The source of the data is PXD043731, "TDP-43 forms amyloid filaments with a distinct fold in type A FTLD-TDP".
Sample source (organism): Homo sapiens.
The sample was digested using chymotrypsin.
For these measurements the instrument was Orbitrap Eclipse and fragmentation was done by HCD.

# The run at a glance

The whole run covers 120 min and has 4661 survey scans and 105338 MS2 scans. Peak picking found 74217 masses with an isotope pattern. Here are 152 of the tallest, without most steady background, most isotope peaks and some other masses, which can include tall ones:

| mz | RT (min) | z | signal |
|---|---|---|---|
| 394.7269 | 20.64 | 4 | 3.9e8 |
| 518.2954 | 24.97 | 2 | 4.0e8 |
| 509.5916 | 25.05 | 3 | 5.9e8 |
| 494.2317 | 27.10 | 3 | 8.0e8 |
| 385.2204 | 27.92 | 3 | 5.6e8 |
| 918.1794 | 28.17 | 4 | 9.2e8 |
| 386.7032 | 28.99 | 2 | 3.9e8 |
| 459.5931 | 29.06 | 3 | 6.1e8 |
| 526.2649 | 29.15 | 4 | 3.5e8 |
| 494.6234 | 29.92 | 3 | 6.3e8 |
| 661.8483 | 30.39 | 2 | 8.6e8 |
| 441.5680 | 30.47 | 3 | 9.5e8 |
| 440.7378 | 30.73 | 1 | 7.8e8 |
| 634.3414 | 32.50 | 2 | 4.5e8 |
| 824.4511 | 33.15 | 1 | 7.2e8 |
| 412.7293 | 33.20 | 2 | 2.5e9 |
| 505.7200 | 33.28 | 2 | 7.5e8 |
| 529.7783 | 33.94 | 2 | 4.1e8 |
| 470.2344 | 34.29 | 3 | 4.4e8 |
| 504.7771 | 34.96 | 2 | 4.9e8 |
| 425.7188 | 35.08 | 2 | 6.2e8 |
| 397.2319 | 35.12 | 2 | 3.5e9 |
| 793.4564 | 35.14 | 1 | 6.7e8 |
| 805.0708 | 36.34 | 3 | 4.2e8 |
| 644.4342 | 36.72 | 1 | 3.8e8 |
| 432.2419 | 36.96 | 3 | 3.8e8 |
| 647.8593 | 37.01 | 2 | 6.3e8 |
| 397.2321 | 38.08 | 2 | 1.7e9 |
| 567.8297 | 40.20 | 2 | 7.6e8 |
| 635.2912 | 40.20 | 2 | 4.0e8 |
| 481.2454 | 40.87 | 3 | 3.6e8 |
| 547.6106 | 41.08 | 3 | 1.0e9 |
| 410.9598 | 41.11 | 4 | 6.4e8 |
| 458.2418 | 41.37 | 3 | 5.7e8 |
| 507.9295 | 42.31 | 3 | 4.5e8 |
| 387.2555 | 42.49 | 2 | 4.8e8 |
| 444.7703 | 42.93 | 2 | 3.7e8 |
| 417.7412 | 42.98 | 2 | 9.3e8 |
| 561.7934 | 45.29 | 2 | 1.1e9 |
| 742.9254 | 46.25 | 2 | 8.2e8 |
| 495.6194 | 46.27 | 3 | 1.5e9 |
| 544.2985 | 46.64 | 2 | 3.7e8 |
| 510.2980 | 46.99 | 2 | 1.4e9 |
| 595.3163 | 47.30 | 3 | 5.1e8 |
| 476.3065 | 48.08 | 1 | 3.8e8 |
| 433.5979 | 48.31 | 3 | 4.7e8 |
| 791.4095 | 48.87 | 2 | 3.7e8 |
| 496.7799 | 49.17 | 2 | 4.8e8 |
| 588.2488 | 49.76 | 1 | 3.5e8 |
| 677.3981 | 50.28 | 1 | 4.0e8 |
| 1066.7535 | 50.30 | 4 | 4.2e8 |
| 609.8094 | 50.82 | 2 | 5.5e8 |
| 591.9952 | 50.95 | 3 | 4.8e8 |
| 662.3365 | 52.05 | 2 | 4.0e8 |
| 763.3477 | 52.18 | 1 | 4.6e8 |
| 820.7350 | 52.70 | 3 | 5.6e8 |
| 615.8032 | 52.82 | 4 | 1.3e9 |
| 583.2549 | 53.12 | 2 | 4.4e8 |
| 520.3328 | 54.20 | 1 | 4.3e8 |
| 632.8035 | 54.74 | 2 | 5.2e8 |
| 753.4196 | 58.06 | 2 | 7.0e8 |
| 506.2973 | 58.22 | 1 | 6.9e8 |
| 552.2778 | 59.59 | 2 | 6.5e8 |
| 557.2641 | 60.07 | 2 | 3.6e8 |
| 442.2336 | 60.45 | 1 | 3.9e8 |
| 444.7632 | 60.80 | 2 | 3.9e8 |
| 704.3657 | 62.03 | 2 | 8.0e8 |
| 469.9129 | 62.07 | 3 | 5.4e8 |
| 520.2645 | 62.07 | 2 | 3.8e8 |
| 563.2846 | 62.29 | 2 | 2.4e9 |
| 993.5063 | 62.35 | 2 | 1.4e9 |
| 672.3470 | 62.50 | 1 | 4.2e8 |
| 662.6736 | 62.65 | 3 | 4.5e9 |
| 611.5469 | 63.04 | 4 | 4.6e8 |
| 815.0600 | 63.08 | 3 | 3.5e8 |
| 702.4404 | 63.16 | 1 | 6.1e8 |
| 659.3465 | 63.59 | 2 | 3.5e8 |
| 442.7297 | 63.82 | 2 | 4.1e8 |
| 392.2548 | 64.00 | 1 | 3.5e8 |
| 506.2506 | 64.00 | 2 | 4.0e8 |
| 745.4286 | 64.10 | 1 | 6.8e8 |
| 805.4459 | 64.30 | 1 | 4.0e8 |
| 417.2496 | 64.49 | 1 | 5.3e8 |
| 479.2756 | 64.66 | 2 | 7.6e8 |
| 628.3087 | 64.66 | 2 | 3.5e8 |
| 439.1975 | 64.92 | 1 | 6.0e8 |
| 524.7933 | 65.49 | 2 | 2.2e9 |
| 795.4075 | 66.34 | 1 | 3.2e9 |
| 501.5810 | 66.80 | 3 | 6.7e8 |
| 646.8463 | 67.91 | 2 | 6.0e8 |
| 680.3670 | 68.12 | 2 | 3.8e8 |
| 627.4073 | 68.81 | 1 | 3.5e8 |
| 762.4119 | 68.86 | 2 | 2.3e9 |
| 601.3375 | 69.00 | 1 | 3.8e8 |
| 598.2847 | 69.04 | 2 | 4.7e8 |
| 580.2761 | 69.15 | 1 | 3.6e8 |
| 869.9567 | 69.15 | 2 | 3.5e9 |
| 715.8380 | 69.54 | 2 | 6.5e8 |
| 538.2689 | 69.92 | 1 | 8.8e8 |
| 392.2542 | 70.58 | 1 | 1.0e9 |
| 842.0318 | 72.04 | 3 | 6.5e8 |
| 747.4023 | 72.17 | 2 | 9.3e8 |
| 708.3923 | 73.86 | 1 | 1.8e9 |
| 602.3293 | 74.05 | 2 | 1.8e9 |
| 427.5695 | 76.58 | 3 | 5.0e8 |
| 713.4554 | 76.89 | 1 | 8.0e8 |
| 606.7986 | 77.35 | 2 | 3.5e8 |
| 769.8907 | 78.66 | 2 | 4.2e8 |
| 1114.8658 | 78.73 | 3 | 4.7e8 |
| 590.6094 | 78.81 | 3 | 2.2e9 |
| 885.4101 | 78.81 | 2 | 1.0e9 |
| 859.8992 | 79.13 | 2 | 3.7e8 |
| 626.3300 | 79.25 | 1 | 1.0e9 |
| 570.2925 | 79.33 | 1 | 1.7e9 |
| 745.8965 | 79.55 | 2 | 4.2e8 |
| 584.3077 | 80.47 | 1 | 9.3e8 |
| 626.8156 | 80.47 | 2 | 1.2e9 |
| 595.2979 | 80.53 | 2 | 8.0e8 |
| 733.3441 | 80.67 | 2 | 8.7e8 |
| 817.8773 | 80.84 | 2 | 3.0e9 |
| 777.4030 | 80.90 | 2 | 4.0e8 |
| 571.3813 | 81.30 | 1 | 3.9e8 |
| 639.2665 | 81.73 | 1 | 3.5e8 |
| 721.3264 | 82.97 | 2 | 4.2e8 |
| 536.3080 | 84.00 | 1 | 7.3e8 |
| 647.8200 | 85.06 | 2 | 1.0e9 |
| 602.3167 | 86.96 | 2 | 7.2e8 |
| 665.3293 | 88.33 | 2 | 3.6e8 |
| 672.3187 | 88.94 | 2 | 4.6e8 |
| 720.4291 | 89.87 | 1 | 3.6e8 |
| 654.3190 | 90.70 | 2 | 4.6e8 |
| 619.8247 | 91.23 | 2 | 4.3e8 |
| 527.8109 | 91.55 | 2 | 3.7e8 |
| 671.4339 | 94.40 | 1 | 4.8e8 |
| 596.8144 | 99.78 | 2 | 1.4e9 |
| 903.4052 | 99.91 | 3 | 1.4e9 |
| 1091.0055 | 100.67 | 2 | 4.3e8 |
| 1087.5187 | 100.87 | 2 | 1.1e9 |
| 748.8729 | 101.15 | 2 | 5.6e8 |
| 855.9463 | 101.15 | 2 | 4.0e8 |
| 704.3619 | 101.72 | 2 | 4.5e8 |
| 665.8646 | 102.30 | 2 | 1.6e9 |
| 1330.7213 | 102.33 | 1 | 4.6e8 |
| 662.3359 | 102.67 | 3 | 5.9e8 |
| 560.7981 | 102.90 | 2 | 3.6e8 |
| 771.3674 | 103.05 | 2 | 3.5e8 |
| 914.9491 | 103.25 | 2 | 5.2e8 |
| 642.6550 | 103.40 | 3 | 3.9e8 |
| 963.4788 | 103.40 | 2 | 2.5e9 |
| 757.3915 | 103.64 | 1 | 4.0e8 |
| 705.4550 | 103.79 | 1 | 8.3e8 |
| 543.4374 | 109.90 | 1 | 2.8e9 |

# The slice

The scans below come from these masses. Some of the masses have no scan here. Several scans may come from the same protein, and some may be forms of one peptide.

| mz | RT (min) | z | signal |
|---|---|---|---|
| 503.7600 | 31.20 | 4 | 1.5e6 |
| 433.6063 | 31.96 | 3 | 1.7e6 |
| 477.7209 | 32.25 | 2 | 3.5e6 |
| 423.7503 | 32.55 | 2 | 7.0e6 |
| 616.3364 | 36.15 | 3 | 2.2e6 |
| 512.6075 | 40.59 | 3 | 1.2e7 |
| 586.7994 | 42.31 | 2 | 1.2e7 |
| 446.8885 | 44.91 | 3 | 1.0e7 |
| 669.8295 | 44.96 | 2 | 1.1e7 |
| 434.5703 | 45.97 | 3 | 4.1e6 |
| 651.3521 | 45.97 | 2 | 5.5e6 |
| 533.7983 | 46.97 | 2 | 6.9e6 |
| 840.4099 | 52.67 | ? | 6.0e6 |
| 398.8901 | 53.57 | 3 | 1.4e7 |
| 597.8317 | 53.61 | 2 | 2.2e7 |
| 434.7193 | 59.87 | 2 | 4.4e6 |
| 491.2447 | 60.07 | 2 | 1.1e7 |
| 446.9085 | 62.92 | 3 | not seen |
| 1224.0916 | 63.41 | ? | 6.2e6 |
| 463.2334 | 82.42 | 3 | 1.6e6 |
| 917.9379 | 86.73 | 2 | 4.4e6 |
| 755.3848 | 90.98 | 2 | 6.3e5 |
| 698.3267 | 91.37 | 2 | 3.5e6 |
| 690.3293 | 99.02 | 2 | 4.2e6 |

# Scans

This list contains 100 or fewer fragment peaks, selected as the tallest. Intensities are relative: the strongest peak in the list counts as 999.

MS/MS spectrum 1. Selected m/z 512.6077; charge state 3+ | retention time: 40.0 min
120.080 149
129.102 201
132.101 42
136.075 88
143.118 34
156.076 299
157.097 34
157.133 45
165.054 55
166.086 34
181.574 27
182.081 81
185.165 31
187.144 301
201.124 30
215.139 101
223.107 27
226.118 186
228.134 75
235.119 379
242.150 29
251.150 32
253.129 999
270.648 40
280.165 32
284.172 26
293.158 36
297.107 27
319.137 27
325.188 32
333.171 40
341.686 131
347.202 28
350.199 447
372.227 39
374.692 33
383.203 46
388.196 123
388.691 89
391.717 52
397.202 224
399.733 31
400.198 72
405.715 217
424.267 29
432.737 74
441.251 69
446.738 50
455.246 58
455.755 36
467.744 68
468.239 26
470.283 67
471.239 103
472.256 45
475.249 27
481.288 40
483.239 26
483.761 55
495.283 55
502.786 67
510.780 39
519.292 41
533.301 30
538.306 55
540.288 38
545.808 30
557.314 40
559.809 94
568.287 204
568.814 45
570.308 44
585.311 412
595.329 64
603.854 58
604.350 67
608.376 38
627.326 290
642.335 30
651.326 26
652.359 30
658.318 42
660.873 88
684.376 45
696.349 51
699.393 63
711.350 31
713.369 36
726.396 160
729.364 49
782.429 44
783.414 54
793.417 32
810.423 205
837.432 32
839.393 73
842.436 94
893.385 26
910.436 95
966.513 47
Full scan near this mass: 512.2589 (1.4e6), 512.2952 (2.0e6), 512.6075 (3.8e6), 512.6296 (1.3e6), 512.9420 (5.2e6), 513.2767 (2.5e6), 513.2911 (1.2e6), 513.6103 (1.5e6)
Peak identities: 120.080: F immonium, 129.102: int(VG-CO), 156.076: y1, 157.097: int(VG), 226.118: b2-H2O, 228.134: int(QV), 235.119: y2-H2O, 253.129: y2, 293.158: b5²⁺, 325.188: int(PQV), 333.171: b6-NH3²⁺, 341.686: b6²⁺, 383.203: b3-NH3, 397.202: b7-NH3²⁺, 400.198: y3, 405.715: b7²⁺, 446.738: b8-NH3²⁺, 455.246: b8²⁺, 467.744: y9-NH3²⁺, 470.283: int(KRAN), 471.239: y4, 475.249: b9-NH3²⁺, 483.761: b9²⁺, 533.301: b10²⁺, 557.314: a5, 559.809: b11-H2O²⁺, 568.287: b5-NH3, 568.814: b11²⁺, 570.308: y5, 585.311: b5, 627.326: y6, 726.396: y7, 782.429: a7, 810.423: b7, 837.432: y8-NH3, 966.513: b9
Match: DKRANPQVGVAFPH
How sure: very high, 99%

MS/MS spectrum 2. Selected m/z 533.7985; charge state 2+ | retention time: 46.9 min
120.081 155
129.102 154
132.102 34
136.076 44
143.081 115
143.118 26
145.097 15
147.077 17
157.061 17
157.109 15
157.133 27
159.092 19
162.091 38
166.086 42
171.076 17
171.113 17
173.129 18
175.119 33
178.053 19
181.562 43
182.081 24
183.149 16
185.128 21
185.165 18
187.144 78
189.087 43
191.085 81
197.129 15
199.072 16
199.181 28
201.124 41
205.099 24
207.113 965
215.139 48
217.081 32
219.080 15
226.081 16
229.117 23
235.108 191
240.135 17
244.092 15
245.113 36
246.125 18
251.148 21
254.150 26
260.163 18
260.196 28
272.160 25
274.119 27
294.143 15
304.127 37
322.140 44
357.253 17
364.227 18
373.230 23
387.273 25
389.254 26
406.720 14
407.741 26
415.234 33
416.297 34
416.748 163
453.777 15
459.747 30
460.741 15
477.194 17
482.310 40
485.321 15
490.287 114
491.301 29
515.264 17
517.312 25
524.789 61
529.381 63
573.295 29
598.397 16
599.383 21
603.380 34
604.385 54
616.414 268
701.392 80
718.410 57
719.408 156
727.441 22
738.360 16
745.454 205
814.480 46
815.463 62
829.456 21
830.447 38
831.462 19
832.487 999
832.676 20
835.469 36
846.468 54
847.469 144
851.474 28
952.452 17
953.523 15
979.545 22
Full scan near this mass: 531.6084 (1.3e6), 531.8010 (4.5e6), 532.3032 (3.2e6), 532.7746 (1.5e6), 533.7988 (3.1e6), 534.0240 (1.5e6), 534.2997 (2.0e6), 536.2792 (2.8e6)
Peak identities: 120.081: F immonium, 132.102: y1, 173.129: int(SL-CO), 189.087: int(SE-CO), 199.072: int(SE-H2O), 201.124: int(SL), 207.113: a2, 217.081: int(SE), 235.108: b2, 260.196: y2, 294.143: a3, 304.127: b3-H2O, 322.140: b3, 364.227: y6-H2O²⁺, 373.230: y6²⁺, 407.741: y7-H2O²⁺, 416.297: y3, 416.748: y7²⁺, 485.321: int(SLRK), 524.789: p-H2O²⁺, 529.381: y4, 598.397: y5-H2O, 599.383: y5-NH3, 616.414: y5, 727.441: y6-H2O, 745.454: y6, 814.480: y7-H2O, 815.463: y7-NH3, 832.487: y7
Match: SFSESLRKL
How sure: very high, 99%

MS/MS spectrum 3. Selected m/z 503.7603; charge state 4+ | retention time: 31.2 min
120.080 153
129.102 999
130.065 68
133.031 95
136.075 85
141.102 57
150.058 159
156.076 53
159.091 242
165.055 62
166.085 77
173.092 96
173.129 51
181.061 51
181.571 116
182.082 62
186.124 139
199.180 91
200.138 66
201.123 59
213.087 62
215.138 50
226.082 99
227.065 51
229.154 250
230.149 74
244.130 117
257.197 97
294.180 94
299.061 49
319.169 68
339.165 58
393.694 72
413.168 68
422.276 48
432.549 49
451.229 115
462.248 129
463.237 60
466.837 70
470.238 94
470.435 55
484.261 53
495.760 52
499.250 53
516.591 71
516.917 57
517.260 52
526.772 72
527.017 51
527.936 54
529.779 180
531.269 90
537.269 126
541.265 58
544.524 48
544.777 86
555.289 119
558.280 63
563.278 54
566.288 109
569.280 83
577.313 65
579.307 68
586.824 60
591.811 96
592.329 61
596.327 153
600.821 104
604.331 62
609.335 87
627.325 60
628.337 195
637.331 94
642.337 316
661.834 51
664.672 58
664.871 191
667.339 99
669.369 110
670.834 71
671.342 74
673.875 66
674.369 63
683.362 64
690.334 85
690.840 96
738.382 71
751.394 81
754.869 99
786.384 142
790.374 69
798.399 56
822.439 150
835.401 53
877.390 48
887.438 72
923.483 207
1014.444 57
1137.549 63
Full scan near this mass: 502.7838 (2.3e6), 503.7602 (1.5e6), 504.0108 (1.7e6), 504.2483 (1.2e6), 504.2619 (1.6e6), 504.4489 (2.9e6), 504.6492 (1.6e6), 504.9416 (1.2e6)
Peak identities: 120.080: F immonium, 166.085: y1, 215.138: b2, 294.180: y2, 422.276: y3, 462.248: y8²⁺, 499.250: p-H2O⁴⁺, 555.289: y10²⁺, 627.325: y12²⁺, 661.834: y13-H2O²⁺, 670.834: y13²⁺, 671.342: p³⁺, 751.394: y6, 798.399: b8-H2O, 822.439: y7, 835.401: y16²⁺, 923.483: y8
Match: ITKEEASGSSVTAEEAKKF
How sure: high, 90%

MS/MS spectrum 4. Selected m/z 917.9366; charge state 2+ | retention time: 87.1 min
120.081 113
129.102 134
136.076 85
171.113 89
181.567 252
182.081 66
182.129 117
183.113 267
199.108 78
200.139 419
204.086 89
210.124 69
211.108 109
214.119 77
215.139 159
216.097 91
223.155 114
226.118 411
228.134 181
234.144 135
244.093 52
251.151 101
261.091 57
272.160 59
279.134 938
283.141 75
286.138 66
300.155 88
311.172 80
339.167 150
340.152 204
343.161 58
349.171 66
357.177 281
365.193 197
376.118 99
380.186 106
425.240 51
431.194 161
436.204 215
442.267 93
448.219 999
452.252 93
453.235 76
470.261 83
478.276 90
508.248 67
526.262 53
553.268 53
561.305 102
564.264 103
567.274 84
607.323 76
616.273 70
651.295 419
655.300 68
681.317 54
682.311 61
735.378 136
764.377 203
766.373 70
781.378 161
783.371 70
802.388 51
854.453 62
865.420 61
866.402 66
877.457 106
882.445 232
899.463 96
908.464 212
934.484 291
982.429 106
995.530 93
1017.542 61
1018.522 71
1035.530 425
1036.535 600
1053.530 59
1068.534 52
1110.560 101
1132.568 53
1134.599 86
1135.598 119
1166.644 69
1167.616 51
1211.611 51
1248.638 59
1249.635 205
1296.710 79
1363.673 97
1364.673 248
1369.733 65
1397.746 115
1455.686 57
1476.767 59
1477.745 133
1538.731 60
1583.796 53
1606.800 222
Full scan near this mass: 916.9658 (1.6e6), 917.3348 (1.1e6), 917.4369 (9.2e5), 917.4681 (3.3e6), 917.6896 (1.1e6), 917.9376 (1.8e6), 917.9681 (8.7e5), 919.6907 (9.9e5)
Peak identities: 120.081: F immonium, 136.076: Y immonium, 182.081: y1, 200.139: a2, 210.124: b2-H2O, 211.108: b2-NH3, 228.134: b2, 279.134: y2, 365.193: b3, 380.186: y3, 478.276: b4, 508.248: int(HIEQ), 607.323: b5, 735.378: b6, 854.453: a7, 865.420: b7-NH3, 882.445: b7, 995.530: b8, 1110.560: b9, 1211.611: b10
Match: INHIEQFLDTNETPY at M+1
How sure: high, 95%

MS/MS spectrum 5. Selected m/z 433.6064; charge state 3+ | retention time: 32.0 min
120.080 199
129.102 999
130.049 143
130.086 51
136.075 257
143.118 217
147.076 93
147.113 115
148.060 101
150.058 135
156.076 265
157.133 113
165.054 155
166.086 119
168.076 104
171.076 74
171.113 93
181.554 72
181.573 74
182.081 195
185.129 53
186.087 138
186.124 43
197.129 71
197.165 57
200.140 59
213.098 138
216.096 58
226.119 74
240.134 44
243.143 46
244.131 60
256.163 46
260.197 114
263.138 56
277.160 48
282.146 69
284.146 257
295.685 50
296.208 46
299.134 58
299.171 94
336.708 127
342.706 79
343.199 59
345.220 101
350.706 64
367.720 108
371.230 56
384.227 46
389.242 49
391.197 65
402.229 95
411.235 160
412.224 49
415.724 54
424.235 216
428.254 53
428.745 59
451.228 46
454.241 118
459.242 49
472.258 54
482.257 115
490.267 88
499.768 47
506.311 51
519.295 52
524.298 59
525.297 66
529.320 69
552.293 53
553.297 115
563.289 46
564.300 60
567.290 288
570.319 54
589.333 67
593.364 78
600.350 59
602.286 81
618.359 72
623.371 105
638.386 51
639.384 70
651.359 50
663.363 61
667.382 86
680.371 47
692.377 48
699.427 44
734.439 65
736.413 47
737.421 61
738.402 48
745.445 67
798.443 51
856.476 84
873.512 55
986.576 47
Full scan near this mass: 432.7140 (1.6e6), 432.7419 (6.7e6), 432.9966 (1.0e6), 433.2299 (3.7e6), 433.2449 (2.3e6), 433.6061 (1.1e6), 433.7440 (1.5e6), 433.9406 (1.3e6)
Peak identities: 129.102: y1-H2O, 130.086: y1-NH3, 147.113: y1, 260.197: y2, 371.230: y3-H2O, 389.242: y3, 428.254: y7-H2O²⁺, 428.745: y7-NH3²⁺, 529.320: y9²⁺, 593.364: y10²⁺, 745.445: y6, 856.476: y7-NH3, 873.512: y7, 986.576: y8
Match: LKALQEKVEIK
How sure: high, 90%

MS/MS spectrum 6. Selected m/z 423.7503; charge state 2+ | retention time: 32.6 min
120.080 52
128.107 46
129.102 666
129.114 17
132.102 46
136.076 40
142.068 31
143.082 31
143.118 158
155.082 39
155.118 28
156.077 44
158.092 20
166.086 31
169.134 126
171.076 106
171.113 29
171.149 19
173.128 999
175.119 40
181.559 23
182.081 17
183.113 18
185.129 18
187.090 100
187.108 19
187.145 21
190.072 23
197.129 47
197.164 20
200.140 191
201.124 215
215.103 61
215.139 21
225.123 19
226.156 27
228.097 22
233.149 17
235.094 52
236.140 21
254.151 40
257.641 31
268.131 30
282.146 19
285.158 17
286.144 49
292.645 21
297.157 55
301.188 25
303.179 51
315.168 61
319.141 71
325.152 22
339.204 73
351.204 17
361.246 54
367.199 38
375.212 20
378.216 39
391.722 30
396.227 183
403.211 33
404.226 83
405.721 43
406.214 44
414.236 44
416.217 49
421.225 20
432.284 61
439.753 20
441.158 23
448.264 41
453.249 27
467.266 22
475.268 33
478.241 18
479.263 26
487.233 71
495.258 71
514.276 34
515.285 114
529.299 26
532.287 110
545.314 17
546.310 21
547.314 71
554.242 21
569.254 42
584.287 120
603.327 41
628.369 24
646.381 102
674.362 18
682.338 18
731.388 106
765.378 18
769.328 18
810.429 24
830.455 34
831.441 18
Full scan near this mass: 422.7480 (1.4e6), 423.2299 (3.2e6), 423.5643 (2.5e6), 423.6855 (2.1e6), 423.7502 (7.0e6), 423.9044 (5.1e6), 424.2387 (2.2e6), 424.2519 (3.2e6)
Peak identities: 132.102: y1, 173.128: a2, 183.113: b2-H2O, 201.124: b2, 215.139: y2-H2O, 233.149: y2, 286.144: int(VDA), 301.188: int(AKT), 315.168: int(DAK), 361.246: y3, 414.236: int(VDAK), 416.217: int(DAKT), 432.284: y4, 529.299: y5-H2O, 547.314: y5, 628.369: y6-H2O, 646.381: y6
Match: TVVDAKTL
How sure: very high, 99%

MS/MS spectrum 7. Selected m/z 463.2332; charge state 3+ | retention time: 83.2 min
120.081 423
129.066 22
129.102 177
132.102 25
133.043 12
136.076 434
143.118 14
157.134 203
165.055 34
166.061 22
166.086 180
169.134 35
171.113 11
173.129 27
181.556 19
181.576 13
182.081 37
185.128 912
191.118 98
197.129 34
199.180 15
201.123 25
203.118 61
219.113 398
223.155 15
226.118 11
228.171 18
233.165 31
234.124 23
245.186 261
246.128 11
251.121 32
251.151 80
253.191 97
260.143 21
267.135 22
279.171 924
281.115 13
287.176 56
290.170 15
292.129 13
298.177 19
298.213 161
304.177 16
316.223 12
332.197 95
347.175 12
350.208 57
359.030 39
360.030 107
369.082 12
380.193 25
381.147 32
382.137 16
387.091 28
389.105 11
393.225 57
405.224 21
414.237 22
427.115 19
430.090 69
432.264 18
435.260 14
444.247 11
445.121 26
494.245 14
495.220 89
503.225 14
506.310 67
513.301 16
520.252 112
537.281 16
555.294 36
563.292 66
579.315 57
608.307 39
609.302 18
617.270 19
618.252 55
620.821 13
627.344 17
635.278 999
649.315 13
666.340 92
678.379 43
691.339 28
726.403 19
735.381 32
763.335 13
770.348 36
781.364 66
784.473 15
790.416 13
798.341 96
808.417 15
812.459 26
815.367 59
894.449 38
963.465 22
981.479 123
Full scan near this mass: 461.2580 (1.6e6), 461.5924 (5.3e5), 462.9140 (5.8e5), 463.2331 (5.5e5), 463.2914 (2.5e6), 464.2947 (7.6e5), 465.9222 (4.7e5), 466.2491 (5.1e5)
Peak identities: 120.081: F immonium, 133.043: C(cam) immonium, 166.086: y1, 219.113: y2-H2O, 251.121: a2, 393.225: y3, 494.245: b4, 506.310: y4, 555.294: y9²⁺, 620.821: y10²⁺, 649.315: y5-NH3, 666.340: y5, 781.364: y6, 894.449: y7, 963.465: y8-H2O, 981.479: y8
Match: FMKSIDC(cam)IRAF
How sure: high, 90%

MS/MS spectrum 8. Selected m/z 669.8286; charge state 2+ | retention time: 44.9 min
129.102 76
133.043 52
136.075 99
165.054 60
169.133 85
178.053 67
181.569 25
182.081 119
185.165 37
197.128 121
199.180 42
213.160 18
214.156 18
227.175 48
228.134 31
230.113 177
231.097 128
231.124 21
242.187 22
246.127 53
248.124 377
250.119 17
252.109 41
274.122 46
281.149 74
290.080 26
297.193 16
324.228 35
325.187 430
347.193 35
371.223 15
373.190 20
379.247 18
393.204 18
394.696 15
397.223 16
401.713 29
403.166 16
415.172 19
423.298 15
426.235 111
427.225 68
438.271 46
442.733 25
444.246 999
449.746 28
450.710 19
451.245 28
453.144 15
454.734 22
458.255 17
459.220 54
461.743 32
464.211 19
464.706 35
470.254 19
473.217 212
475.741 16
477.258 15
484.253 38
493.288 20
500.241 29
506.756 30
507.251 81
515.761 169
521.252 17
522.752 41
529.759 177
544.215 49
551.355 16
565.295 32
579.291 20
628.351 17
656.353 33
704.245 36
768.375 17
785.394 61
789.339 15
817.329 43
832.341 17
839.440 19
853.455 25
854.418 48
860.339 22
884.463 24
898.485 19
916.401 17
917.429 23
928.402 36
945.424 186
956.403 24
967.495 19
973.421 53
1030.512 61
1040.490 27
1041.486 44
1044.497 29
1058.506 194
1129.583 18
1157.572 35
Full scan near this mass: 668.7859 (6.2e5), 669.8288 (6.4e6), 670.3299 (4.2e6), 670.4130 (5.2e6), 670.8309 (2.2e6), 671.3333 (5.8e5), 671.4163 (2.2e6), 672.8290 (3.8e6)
Peak identities: 133.043: C(cam) immonium, 136.075: Y immonium, 182.081: y1, 242.187: b2, 281.149: y2, 373.190: int(C(cam)LV), 379.247: b3, 393.204: b6²⁺, 403.166: int(EC(cam)L), 415.172: int(HNY), 453.144: int(YEC(cam)), 464.211: b7-H2O²⁺, 464.706: b7-NH3²⁺, 473.217: b7²⁺, 493.288: b4, 529.759: b8²⁺, 544.215: int(HNYE), 579.291: b9²⁺, 656.353: b5, 768.375: b6-NH3, 785.394: b6, 917.429: a7, 928.402: b7-NH3, 945.424: b7, 1030.512: a8, 1040.490: b8-H2O, 1041.486: b8-NH3, 1058.506: b8, 1129.583: a9, 1157.572: b9
Match: IKHNYEC(cam)LVY
How sure: very high, 99%

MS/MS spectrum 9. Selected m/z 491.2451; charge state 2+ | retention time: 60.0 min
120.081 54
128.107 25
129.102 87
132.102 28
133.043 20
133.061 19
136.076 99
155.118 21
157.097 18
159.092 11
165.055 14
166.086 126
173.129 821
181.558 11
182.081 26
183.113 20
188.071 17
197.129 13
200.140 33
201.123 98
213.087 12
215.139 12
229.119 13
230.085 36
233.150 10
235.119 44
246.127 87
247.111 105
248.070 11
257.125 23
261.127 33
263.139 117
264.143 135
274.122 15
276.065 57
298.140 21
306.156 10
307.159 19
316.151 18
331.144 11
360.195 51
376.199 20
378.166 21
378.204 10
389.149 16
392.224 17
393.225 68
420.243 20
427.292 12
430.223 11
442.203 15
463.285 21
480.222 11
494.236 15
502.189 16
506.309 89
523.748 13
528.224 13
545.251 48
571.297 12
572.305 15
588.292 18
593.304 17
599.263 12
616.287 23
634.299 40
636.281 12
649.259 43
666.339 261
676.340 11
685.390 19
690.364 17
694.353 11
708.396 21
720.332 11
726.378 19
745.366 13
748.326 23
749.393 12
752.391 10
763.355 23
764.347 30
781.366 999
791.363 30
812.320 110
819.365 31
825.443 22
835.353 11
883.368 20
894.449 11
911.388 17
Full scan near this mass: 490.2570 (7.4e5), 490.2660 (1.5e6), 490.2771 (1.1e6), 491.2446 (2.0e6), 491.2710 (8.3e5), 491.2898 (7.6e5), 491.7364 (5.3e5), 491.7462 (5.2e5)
Relative to scan 7, this peptide measures about 406.20 Da lighter. The peaks in common include scan 7's y1, y3, y4, y5, y6 and y7.
Peak identities: 120.081: F immonium, 133.043: C(cam) immonium, 166.086: y1, 173.129: a2, 183.113: b2-H2O, 201.123: b2, 229.119: int(ID), 246.127: int(C(cam)I-CO), 248.070: int(DC(cam)-CO), 274.122: int(C(cam)I), 276.065: int(DC(cam)), 298.140: b3-H2O, 316.151: b3, 376.199: y3-NH3, 389.149: int(IDC(cam)), 393.225: y3, 430.223: int(C(cam)IR), 506.309: y4, 545.251: int(DC(cam)IR), 666.339: y5, 745.366: b6, 763.355: y6-H2O, 764.347: y6-NH3, 781.366: y6, 894.449: y7
Match: SIDC(cam)IRAF
How sure: very high, 99%

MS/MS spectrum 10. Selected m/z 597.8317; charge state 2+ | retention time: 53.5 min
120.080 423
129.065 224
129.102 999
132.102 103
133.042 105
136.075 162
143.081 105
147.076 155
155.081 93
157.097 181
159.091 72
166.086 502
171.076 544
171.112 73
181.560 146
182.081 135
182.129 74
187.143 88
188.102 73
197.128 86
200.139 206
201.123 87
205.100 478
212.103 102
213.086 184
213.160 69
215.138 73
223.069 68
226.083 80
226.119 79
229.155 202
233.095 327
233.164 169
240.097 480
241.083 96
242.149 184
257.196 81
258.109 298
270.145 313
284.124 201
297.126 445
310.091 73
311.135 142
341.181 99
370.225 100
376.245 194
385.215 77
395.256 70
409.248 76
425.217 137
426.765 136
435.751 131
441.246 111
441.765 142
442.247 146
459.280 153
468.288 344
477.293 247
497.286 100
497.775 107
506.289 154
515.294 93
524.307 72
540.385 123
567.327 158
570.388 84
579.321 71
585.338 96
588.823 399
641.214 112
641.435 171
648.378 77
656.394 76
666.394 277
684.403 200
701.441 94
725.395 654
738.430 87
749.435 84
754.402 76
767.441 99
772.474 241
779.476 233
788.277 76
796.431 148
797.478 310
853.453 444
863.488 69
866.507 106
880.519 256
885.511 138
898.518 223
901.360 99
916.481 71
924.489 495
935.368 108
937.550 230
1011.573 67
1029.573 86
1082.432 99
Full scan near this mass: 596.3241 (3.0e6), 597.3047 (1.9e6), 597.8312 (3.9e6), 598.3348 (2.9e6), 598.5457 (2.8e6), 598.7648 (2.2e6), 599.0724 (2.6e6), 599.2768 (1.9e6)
Peak identities: 120.080: F immonium, 166.086: y1, 240.097: b2-H2O, 241.083: b2-NH3, 258.109: b2, 297.126: y2, 311.135: b3-H2O, 506.289: b9-H2O²⁺, 515.294: b9²⁺, 524.307: y9-H2O²⁺, 567.327: b5-H2O, 585.338: b5, 588.823: p-H2O²⁺, 666.394: b6-H2O, 684.403: b6, 738.430: y6, 779.476: b7-H2O, 797.478: b7, 866.507: y7, 880.519: b8-H2O, 898.518: b8, 937.550: y8, 1011.573: b9-H2O, 1029.573: b9
Match: EQAKKVITMF
How sure: very high, 99%

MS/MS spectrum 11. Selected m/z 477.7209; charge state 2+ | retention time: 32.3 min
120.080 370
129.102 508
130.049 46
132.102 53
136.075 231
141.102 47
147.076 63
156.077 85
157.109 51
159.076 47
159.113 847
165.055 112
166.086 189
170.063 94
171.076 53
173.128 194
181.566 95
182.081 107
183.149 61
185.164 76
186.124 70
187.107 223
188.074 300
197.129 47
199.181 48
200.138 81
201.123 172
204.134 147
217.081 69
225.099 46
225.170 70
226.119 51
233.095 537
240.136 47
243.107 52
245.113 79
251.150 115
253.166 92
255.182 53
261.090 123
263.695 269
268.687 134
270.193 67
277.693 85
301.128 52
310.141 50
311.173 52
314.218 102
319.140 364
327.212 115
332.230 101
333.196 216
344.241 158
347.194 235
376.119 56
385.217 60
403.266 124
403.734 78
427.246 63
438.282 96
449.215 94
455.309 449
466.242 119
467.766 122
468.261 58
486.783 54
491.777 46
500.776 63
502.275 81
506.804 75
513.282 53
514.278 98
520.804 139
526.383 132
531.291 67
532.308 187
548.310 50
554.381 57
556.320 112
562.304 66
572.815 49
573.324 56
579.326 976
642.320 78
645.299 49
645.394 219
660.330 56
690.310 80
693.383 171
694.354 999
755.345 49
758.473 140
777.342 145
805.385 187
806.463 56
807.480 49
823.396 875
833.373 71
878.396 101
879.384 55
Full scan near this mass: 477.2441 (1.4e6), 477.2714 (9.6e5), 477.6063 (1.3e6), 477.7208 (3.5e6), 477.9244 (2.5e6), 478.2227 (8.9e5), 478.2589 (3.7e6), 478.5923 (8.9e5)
Peak identities: 136.075: Y immonium, 182.081: y1, 233.095: a2, 261.090: b2, 310.141: y2, 376.119: b3, 385.217: int(DLR), 449.215: y3-NH3, 466.242: y3, 513.282: int(DLRQ), 562.304: y4-NH3, 579.326: y4, 645.299: b5, 694.354: y5, 755.345: b6-H2O, 805.385: y6-H2O, 823.396: y6
Match: MEDLRQY
How sure: very high, 99%
Probable second peptide in the scan: RIGKVTSEELHY [z=3] - 270.193: b2, 319.140: y2, 327.212: b3, 455.309: b4, 554.381: b5, 690.310: y5, 777.342: y6, 878.396: y7

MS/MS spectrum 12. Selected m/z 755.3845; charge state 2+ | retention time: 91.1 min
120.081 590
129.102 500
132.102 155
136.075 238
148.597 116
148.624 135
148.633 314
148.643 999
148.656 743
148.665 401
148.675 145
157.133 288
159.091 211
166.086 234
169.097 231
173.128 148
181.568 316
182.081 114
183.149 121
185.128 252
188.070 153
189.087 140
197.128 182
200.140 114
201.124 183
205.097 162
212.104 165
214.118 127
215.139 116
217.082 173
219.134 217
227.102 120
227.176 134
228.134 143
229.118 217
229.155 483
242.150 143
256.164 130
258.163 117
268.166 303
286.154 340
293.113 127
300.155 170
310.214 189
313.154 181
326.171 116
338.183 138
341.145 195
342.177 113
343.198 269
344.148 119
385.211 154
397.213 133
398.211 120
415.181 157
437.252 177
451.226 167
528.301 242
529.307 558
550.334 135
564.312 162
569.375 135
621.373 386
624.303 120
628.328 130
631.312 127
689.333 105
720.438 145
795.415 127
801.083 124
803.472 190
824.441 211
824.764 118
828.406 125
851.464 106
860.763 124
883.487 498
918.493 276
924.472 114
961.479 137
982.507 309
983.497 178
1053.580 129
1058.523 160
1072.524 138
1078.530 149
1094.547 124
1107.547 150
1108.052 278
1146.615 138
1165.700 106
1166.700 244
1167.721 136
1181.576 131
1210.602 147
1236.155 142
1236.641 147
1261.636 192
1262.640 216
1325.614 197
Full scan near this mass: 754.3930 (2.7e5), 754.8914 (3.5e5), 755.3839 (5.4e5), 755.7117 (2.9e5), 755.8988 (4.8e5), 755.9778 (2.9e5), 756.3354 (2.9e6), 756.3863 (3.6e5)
Peak identities: 136.075: Y immonium, 157.133: a2, 182.081: y1, 185.128: b2, 300.155: b3, 338.183: y2, 415.181: b4, 437.252: y3, 550.334: y4, 621.373: y5, 720.438: y6, 803.472: y7-CH4SO, 982.507: y8, 1146.615: y10-CH4SO, 1210.602: y10, 1261.636: y11-CH4SO, 1262.640: y11-CH4SO 13C
Match: ALDDLDM(ox)VAIVRY
How sure: high, 90%

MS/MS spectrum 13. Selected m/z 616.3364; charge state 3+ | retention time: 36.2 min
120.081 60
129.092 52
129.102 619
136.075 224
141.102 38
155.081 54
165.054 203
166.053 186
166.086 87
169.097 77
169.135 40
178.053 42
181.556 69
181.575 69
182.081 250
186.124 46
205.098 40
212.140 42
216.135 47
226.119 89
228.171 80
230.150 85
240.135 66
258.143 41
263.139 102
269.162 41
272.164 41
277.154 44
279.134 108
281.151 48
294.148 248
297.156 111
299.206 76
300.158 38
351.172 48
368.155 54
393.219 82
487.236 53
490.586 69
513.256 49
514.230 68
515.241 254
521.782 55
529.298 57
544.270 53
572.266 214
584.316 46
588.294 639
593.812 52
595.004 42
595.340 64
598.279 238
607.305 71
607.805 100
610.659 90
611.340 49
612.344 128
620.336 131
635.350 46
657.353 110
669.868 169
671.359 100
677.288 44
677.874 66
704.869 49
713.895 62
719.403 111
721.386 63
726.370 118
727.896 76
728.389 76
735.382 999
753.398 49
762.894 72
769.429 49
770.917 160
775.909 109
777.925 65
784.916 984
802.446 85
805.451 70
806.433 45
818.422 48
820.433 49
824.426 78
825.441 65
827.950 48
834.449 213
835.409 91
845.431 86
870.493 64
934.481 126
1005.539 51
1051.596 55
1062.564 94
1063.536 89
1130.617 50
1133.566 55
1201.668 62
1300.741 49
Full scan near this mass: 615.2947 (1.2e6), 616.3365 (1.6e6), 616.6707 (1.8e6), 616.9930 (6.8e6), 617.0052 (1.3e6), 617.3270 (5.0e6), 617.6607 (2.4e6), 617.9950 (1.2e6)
Peak identities: 141.102: b3-H2O²⁺, 166.053: y1, 169.097: b2-NH3, 186.124: b2, 230.150: y2-CH4SO, 294.148: y2, 299.206: b3, 393.219: y3, 521.782: b9²⁺, 529.298: b5, 595.004: p-CH4SO³⁺, 595.340: p-CH4SO³⁺ 13C, 610.659: p-NH3³⁺, 635.350: y5, 657.353: b6, 671.359: b12²⁺, 727.896: b13²⁺, 805.451: y7, 870.493: y8-CH4SO, 934.481: y8
Match: KGITEQQKEGLEIVKM(ox)
How sure: high, 90%

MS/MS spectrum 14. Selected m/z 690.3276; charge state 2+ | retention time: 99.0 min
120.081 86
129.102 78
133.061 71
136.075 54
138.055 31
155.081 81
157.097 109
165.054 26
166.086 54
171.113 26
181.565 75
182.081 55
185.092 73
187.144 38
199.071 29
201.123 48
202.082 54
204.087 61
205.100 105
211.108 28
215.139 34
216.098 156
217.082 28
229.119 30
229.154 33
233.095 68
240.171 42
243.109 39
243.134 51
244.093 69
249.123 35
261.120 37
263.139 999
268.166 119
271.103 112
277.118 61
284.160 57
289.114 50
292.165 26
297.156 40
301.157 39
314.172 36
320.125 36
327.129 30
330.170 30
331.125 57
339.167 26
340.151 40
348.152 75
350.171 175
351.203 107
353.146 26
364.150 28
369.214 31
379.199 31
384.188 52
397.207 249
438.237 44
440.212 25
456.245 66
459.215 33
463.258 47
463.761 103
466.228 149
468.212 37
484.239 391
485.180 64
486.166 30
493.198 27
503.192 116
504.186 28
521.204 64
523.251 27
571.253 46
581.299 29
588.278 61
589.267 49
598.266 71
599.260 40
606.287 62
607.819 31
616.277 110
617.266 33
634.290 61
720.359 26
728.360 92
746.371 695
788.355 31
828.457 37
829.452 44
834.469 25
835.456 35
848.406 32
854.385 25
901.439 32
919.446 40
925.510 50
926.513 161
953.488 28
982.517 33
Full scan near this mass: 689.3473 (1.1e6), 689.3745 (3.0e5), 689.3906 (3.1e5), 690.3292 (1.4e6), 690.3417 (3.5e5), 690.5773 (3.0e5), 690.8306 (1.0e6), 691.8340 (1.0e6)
Peak identities: 120.081: F immonium, 166.086: y1, 205.100: a2, 233.095: b2, 263.139: y2, 268.166: int(IPG), 271.103: int(SNS-H2O), 289.114: int(SNS), 320.125: b3, 350.171: y3, 397.207: int(PGIE), 484.239: int(PGIES), 503.192: b5-H2O, 521.204: b5, 606.287: a6, 616.277: b6-H2O, 617.266: b6-NH3, 634.290: b6, 728.360: y7-H2O, 746.371: y7, 788.355: b8, 901.439: b9
Match: TMSNSIPGIESPF
How sure: very high, 99%

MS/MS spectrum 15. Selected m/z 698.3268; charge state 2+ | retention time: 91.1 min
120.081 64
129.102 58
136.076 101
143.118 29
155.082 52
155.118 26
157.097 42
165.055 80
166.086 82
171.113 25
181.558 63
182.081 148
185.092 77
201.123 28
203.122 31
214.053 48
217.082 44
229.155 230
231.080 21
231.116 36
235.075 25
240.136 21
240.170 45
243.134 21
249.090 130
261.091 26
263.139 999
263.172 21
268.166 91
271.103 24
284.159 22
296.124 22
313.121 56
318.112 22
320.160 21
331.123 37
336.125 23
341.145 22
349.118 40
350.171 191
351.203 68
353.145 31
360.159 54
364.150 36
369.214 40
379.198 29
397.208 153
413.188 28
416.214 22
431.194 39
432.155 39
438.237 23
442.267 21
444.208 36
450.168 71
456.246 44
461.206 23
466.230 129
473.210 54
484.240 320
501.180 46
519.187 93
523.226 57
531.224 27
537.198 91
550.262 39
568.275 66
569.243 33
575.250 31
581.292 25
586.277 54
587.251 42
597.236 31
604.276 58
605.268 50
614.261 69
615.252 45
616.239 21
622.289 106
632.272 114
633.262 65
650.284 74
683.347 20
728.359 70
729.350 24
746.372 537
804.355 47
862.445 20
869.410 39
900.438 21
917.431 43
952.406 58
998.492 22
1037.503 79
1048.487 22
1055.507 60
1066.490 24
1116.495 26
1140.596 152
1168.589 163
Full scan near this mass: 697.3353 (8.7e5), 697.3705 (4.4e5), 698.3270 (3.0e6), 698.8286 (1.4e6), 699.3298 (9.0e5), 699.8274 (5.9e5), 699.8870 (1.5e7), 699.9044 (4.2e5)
Compared with scan 14, this peptide measures about 16.00 Da heavier. Recurring here: scan 14's y1, y2, y3 and y7. Shifted by that mass: that scan's b2 to 249.090, b3 to 336.125, b5 to 537.198, b6 to 650.284, b8 to 804.355.
Peak identities: 120.081: F immonium, 166.086: y1, 185.092: b2-CH4SO, 231.080: b2-H2O, 249.090: b2, 263.139: y2, 268.166: int(IPG), 318.112: b3-H2O, 336.125: b3, 349.118: int(M(ox)SN), 350.171: y3, 397.208: int(PGIE), 432.155: b4-H2O, 450.168: b4, 461.206: y4-H2O, 484.240: int(PGIES), 519.187: b5-H2O, 537.198: b5, 581.292: int(PGIESP), 622.289: a6, 632.272: b6-H2O, 633.262: b6-NH3, 650.284: b6, 728.359: y7-H2O, 746.372: y7, 804.355: b8, 1116.495: b11-NH3
Match: TM(ox)SNSIPGIESPF
How sure: very high, 99%

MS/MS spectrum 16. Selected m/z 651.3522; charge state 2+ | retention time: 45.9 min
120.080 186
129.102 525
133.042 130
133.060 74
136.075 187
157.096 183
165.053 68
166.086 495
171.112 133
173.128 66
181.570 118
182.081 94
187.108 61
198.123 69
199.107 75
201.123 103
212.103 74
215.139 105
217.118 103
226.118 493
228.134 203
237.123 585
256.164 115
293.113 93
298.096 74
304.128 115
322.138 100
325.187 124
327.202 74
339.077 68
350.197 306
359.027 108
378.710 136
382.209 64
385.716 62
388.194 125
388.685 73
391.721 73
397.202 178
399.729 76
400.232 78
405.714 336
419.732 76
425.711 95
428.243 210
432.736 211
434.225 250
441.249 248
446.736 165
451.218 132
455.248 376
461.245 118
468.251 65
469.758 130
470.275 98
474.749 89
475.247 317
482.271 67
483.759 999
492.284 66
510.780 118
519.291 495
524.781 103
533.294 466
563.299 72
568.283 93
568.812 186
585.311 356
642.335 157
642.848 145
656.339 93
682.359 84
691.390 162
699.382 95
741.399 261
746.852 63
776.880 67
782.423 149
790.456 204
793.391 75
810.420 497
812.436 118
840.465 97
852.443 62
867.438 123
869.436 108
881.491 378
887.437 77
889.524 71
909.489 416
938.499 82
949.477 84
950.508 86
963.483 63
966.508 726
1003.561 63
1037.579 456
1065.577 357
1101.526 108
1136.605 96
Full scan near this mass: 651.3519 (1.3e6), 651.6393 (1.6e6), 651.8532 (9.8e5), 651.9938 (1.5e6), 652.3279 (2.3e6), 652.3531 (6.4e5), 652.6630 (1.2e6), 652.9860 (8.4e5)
Relative to scan 1, the neutral mass is about 234.11 Da lighter. The peaks in common include scan 1's b5, b7, b7²⁺, b8²⁺, b9, b9²⁺, b10²⁺ and b11²⁺. Shifted by that mass: that scan's y3 to 166.086 (y1 here), y4 to 237.123 (y2 here), y7 to 492.284 (y5 here).
Peak identities: 120.080: F immonium, 129.102: int(VG-CO), 157.096: int(VG), 166.086: y1, 171.112: int(VA), 212.103: int(NP), 226.118: b2-H2O, 228.134: int(QV), 237.123: y2, 256.164: int(VGV), 325.187: int(PQV), 327.202: int(VGVA), 382.209: int(PQVG), 397.202: b7-NH3²⁺, 400.232: b3, 405.714: b7²⁺, 446.736: b8-NH3²⁺, 455.248: b8²⁺, 474.749: b9-H2O²⁺, 475.247: b9-NH3²⁺, 483.759: b9²⁺, 492.284: y5, 524.781: b10-NH3²⁺, 533.294: b10²⁺, 568.283: b5-NH3, 568.812: b11²⁺, 585.311: b5, 682.359: b6, 782.423: a7, 793.391: b7-NH3, 810.420: b7, 881.491: a8, 909.489: b8, 949.477: b9-NH3, 966.508: b9, 1037.579: a10, 1065.577: b10
Match: DKRANPQVGVAF
How sure: very high, 98%

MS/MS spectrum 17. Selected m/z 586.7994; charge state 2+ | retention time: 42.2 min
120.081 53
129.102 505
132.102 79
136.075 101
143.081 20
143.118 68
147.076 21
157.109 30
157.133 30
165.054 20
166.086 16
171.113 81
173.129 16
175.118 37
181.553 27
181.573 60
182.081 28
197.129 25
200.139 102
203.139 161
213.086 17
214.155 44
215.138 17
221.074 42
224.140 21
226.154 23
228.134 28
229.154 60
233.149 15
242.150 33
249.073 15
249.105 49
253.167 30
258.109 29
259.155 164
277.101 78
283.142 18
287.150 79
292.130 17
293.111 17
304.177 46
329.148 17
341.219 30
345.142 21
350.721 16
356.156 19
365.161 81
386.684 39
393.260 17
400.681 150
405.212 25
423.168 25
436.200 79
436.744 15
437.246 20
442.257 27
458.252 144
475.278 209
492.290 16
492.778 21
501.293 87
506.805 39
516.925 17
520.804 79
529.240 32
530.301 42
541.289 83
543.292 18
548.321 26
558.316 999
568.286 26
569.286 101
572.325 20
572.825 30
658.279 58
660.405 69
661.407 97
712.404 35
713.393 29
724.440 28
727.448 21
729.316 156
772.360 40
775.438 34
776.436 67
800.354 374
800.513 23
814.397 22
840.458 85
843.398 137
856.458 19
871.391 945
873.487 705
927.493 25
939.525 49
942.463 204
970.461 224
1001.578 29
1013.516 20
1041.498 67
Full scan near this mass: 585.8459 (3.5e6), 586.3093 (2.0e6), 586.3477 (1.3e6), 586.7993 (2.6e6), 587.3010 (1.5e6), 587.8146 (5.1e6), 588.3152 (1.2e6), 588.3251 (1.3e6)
Peak identities: 132.102: y1, 143.081: b2, 203.139: y2, 242.150: int(AAV), 356.156: b7-H2O²⁺, 365.161: b7²⁺, 400.681: b8²⁺, 436.200: b9²⁺, 529.240: b5, 658.279: b6, 729.316: b7, 772.360: a8, 800.354: b8, 843.398: a9, 871.391: b9, 942.463: a10, 970.461: b10, 1041.498: b11
Match: AARDDEAAAVAL
How sure: very high, 99%

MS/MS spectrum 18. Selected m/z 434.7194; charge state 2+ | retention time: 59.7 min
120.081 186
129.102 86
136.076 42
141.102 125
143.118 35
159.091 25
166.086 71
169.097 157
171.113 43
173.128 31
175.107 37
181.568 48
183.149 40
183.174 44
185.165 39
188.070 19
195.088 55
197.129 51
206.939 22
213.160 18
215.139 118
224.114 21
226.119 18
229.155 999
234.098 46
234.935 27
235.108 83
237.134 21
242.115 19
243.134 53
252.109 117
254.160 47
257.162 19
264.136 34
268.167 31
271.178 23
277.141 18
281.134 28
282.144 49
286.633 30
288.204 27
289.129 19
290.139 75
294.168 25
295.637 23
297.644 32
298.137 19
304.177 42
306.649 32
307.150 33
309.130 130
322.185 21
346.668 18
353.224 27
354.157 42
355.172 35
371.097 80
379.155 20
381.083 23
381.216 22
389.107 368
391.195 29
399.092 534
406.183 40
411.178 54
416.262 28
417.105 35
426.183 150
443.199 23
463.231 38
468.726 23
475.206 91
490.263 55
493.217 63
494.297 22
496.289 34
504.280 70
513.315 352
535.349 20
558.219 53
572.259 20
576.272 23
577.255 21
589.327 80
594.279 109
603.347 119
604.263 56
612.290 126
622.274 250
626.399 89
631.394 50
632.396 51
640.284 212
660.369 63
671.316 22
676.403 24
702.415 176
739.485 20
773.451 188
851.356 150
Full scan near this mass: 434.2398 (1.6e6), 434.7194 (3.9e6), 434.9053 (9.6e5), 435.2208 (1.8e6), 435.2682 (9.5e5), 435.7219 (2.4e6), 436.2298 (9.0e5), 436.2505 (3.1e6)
Peak identities: 120.081: F immonium, 224.114: a3, 229.155: y2, 234.098: b3-H2O, 242.115: int(GPS), 252.109: b3, 281.134: a4, 309.130: b4, 406.183: b5, 475.206: b6-H2O, 493.217: b6, 612.290: a7, 622.274: b7-H2O, 640.284: b7
Match: GGHGPSFPL
How sure: high, 85%

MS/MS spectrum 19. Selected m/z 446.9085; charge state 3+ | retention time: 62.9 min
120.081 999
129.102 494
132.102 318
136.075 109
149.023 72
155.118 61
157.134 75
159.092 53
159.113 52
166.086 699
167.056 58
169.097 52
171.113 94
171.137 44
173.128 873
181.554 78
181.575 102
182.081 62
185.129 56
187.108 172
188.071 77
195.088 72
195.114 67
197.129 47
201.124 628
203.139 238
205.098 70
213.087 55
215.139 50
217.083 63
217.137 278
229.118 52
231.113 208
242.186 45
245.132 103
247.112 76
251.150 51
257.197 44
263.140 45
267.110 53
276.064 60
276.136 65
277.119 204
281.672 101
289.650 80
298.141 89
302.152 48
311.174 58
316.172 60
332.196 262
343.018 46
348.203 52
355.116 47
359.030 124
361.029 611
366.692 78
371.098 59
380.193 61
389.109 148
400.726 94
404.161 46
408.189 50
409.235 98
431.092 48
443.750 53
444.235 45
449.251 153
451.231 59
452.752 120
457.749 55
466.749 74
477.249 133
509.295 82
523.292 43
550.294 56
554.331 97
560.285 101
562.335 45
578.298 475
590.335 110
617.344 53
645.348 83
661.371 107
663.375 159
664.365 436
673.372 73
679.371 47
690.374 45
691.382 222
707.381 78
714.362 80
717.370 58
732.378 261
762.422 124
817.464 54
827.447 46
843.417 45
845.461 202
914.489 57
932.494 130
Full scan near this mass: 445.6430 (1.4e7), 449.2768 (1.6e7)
Peak identities: 120.081: F immonium, 166.086: y1, 173.128: a2, 201.124: b2, 276.136: y2-H2O, 277.119: y2-NH3, 366.692: b6²⁺, 404.161: int(KC(cam)D), 457.749: b8-H2O²⁺, 466.749: b8²⁺, 523.292: b9²⁺, 617.344: b5, 714.362: b6-H2O, 732.378: b6, 817.464: a7, 827.447: b7-H2O, 845.461: b7, 914.489: b8-H2O, 932.494: b8
Match: SLKKC(cam)DISLQF
How sure: very high, 99%

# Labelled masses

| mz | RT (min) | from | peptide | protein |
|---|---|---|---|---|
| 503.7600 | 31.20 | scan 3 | ITKEEASGSSVTAEEAKKF | XRCC5 |
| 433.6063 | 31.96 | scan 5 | LKALQEKVEIK | XRCC5 |
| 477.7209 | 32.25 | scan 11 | MEDLRQY | XRCC5 |
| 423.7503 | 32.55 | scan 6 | TVVDAKTL | XRCC5 |
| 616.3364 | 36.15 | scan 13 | KGITEQQKEGLEIVKM(ox) | XRCC5 |
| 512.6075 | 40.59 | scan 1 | DKRANPQVGVAFPH | XRCC5 |
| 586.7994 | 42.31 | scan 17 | AARDDEAAAVAL | XRCC5 |
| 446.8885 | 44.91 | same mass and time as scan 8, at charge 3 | IKHNYEC(cam)LVY | XRCC5 |
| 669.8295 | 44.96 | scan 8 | IKHNYEC(cam)LVY | XRCC5 |
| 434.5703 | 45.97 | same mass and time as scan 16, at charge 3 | DKRANPQVGVAF | XRCC5 |
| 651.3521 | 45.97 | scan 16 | DKRANPQVGVAF | XRCC5 |
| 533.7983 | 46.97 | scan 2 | SFSESLRKL | XRCC5 |
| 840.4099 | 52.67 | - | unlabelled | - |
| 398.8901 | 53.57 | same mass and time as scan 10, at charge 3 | EQAKKVITMF | XRCC5 |
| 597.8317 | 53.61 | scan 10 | EQAKKVITMF | XRCC5 |
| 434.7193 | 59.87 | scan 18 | GGHGPSFPL | XRCC5 |
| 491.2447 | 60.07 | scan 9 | SIDC(cam)IRAF | XRCC5 |
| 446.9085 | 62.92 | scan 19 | SLKKC(cam)DISLQF | XRCC5 |
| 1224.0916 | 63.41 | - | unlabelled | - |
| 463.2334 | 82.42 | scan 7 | FMKSIDC(cam)IRAF | XRCC5 |
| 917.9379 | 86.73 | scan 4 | INHIEQFLDTNETPY at M+1 | XRCC5 |
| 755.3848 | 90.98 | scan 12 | ALDDLDM(ox)VAIVRY | XRCC5 |
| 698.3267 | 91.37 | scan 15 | TM(ox)SNSIPGIESPF | XRCC5 |
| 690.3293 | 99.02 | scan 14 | TMSNSIPGIESPF | XRCC5 |

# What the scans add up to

- Scans 1, 2, 3, 4, 5, 6, 7, 8, 9, 10, 11, 12, 13, 14, 15, 16, 17, 18 and 19: 18 peptides of X-ray repair cross-complementing protein 5 (XRCC5, P13010). These scans cover residues 19-41, 153-163, 186-210, 226-234, 277-284, 366-377, 383-395, 398-421, 427-433, 617-642, 659-669 and 686-704 of its 732 residues.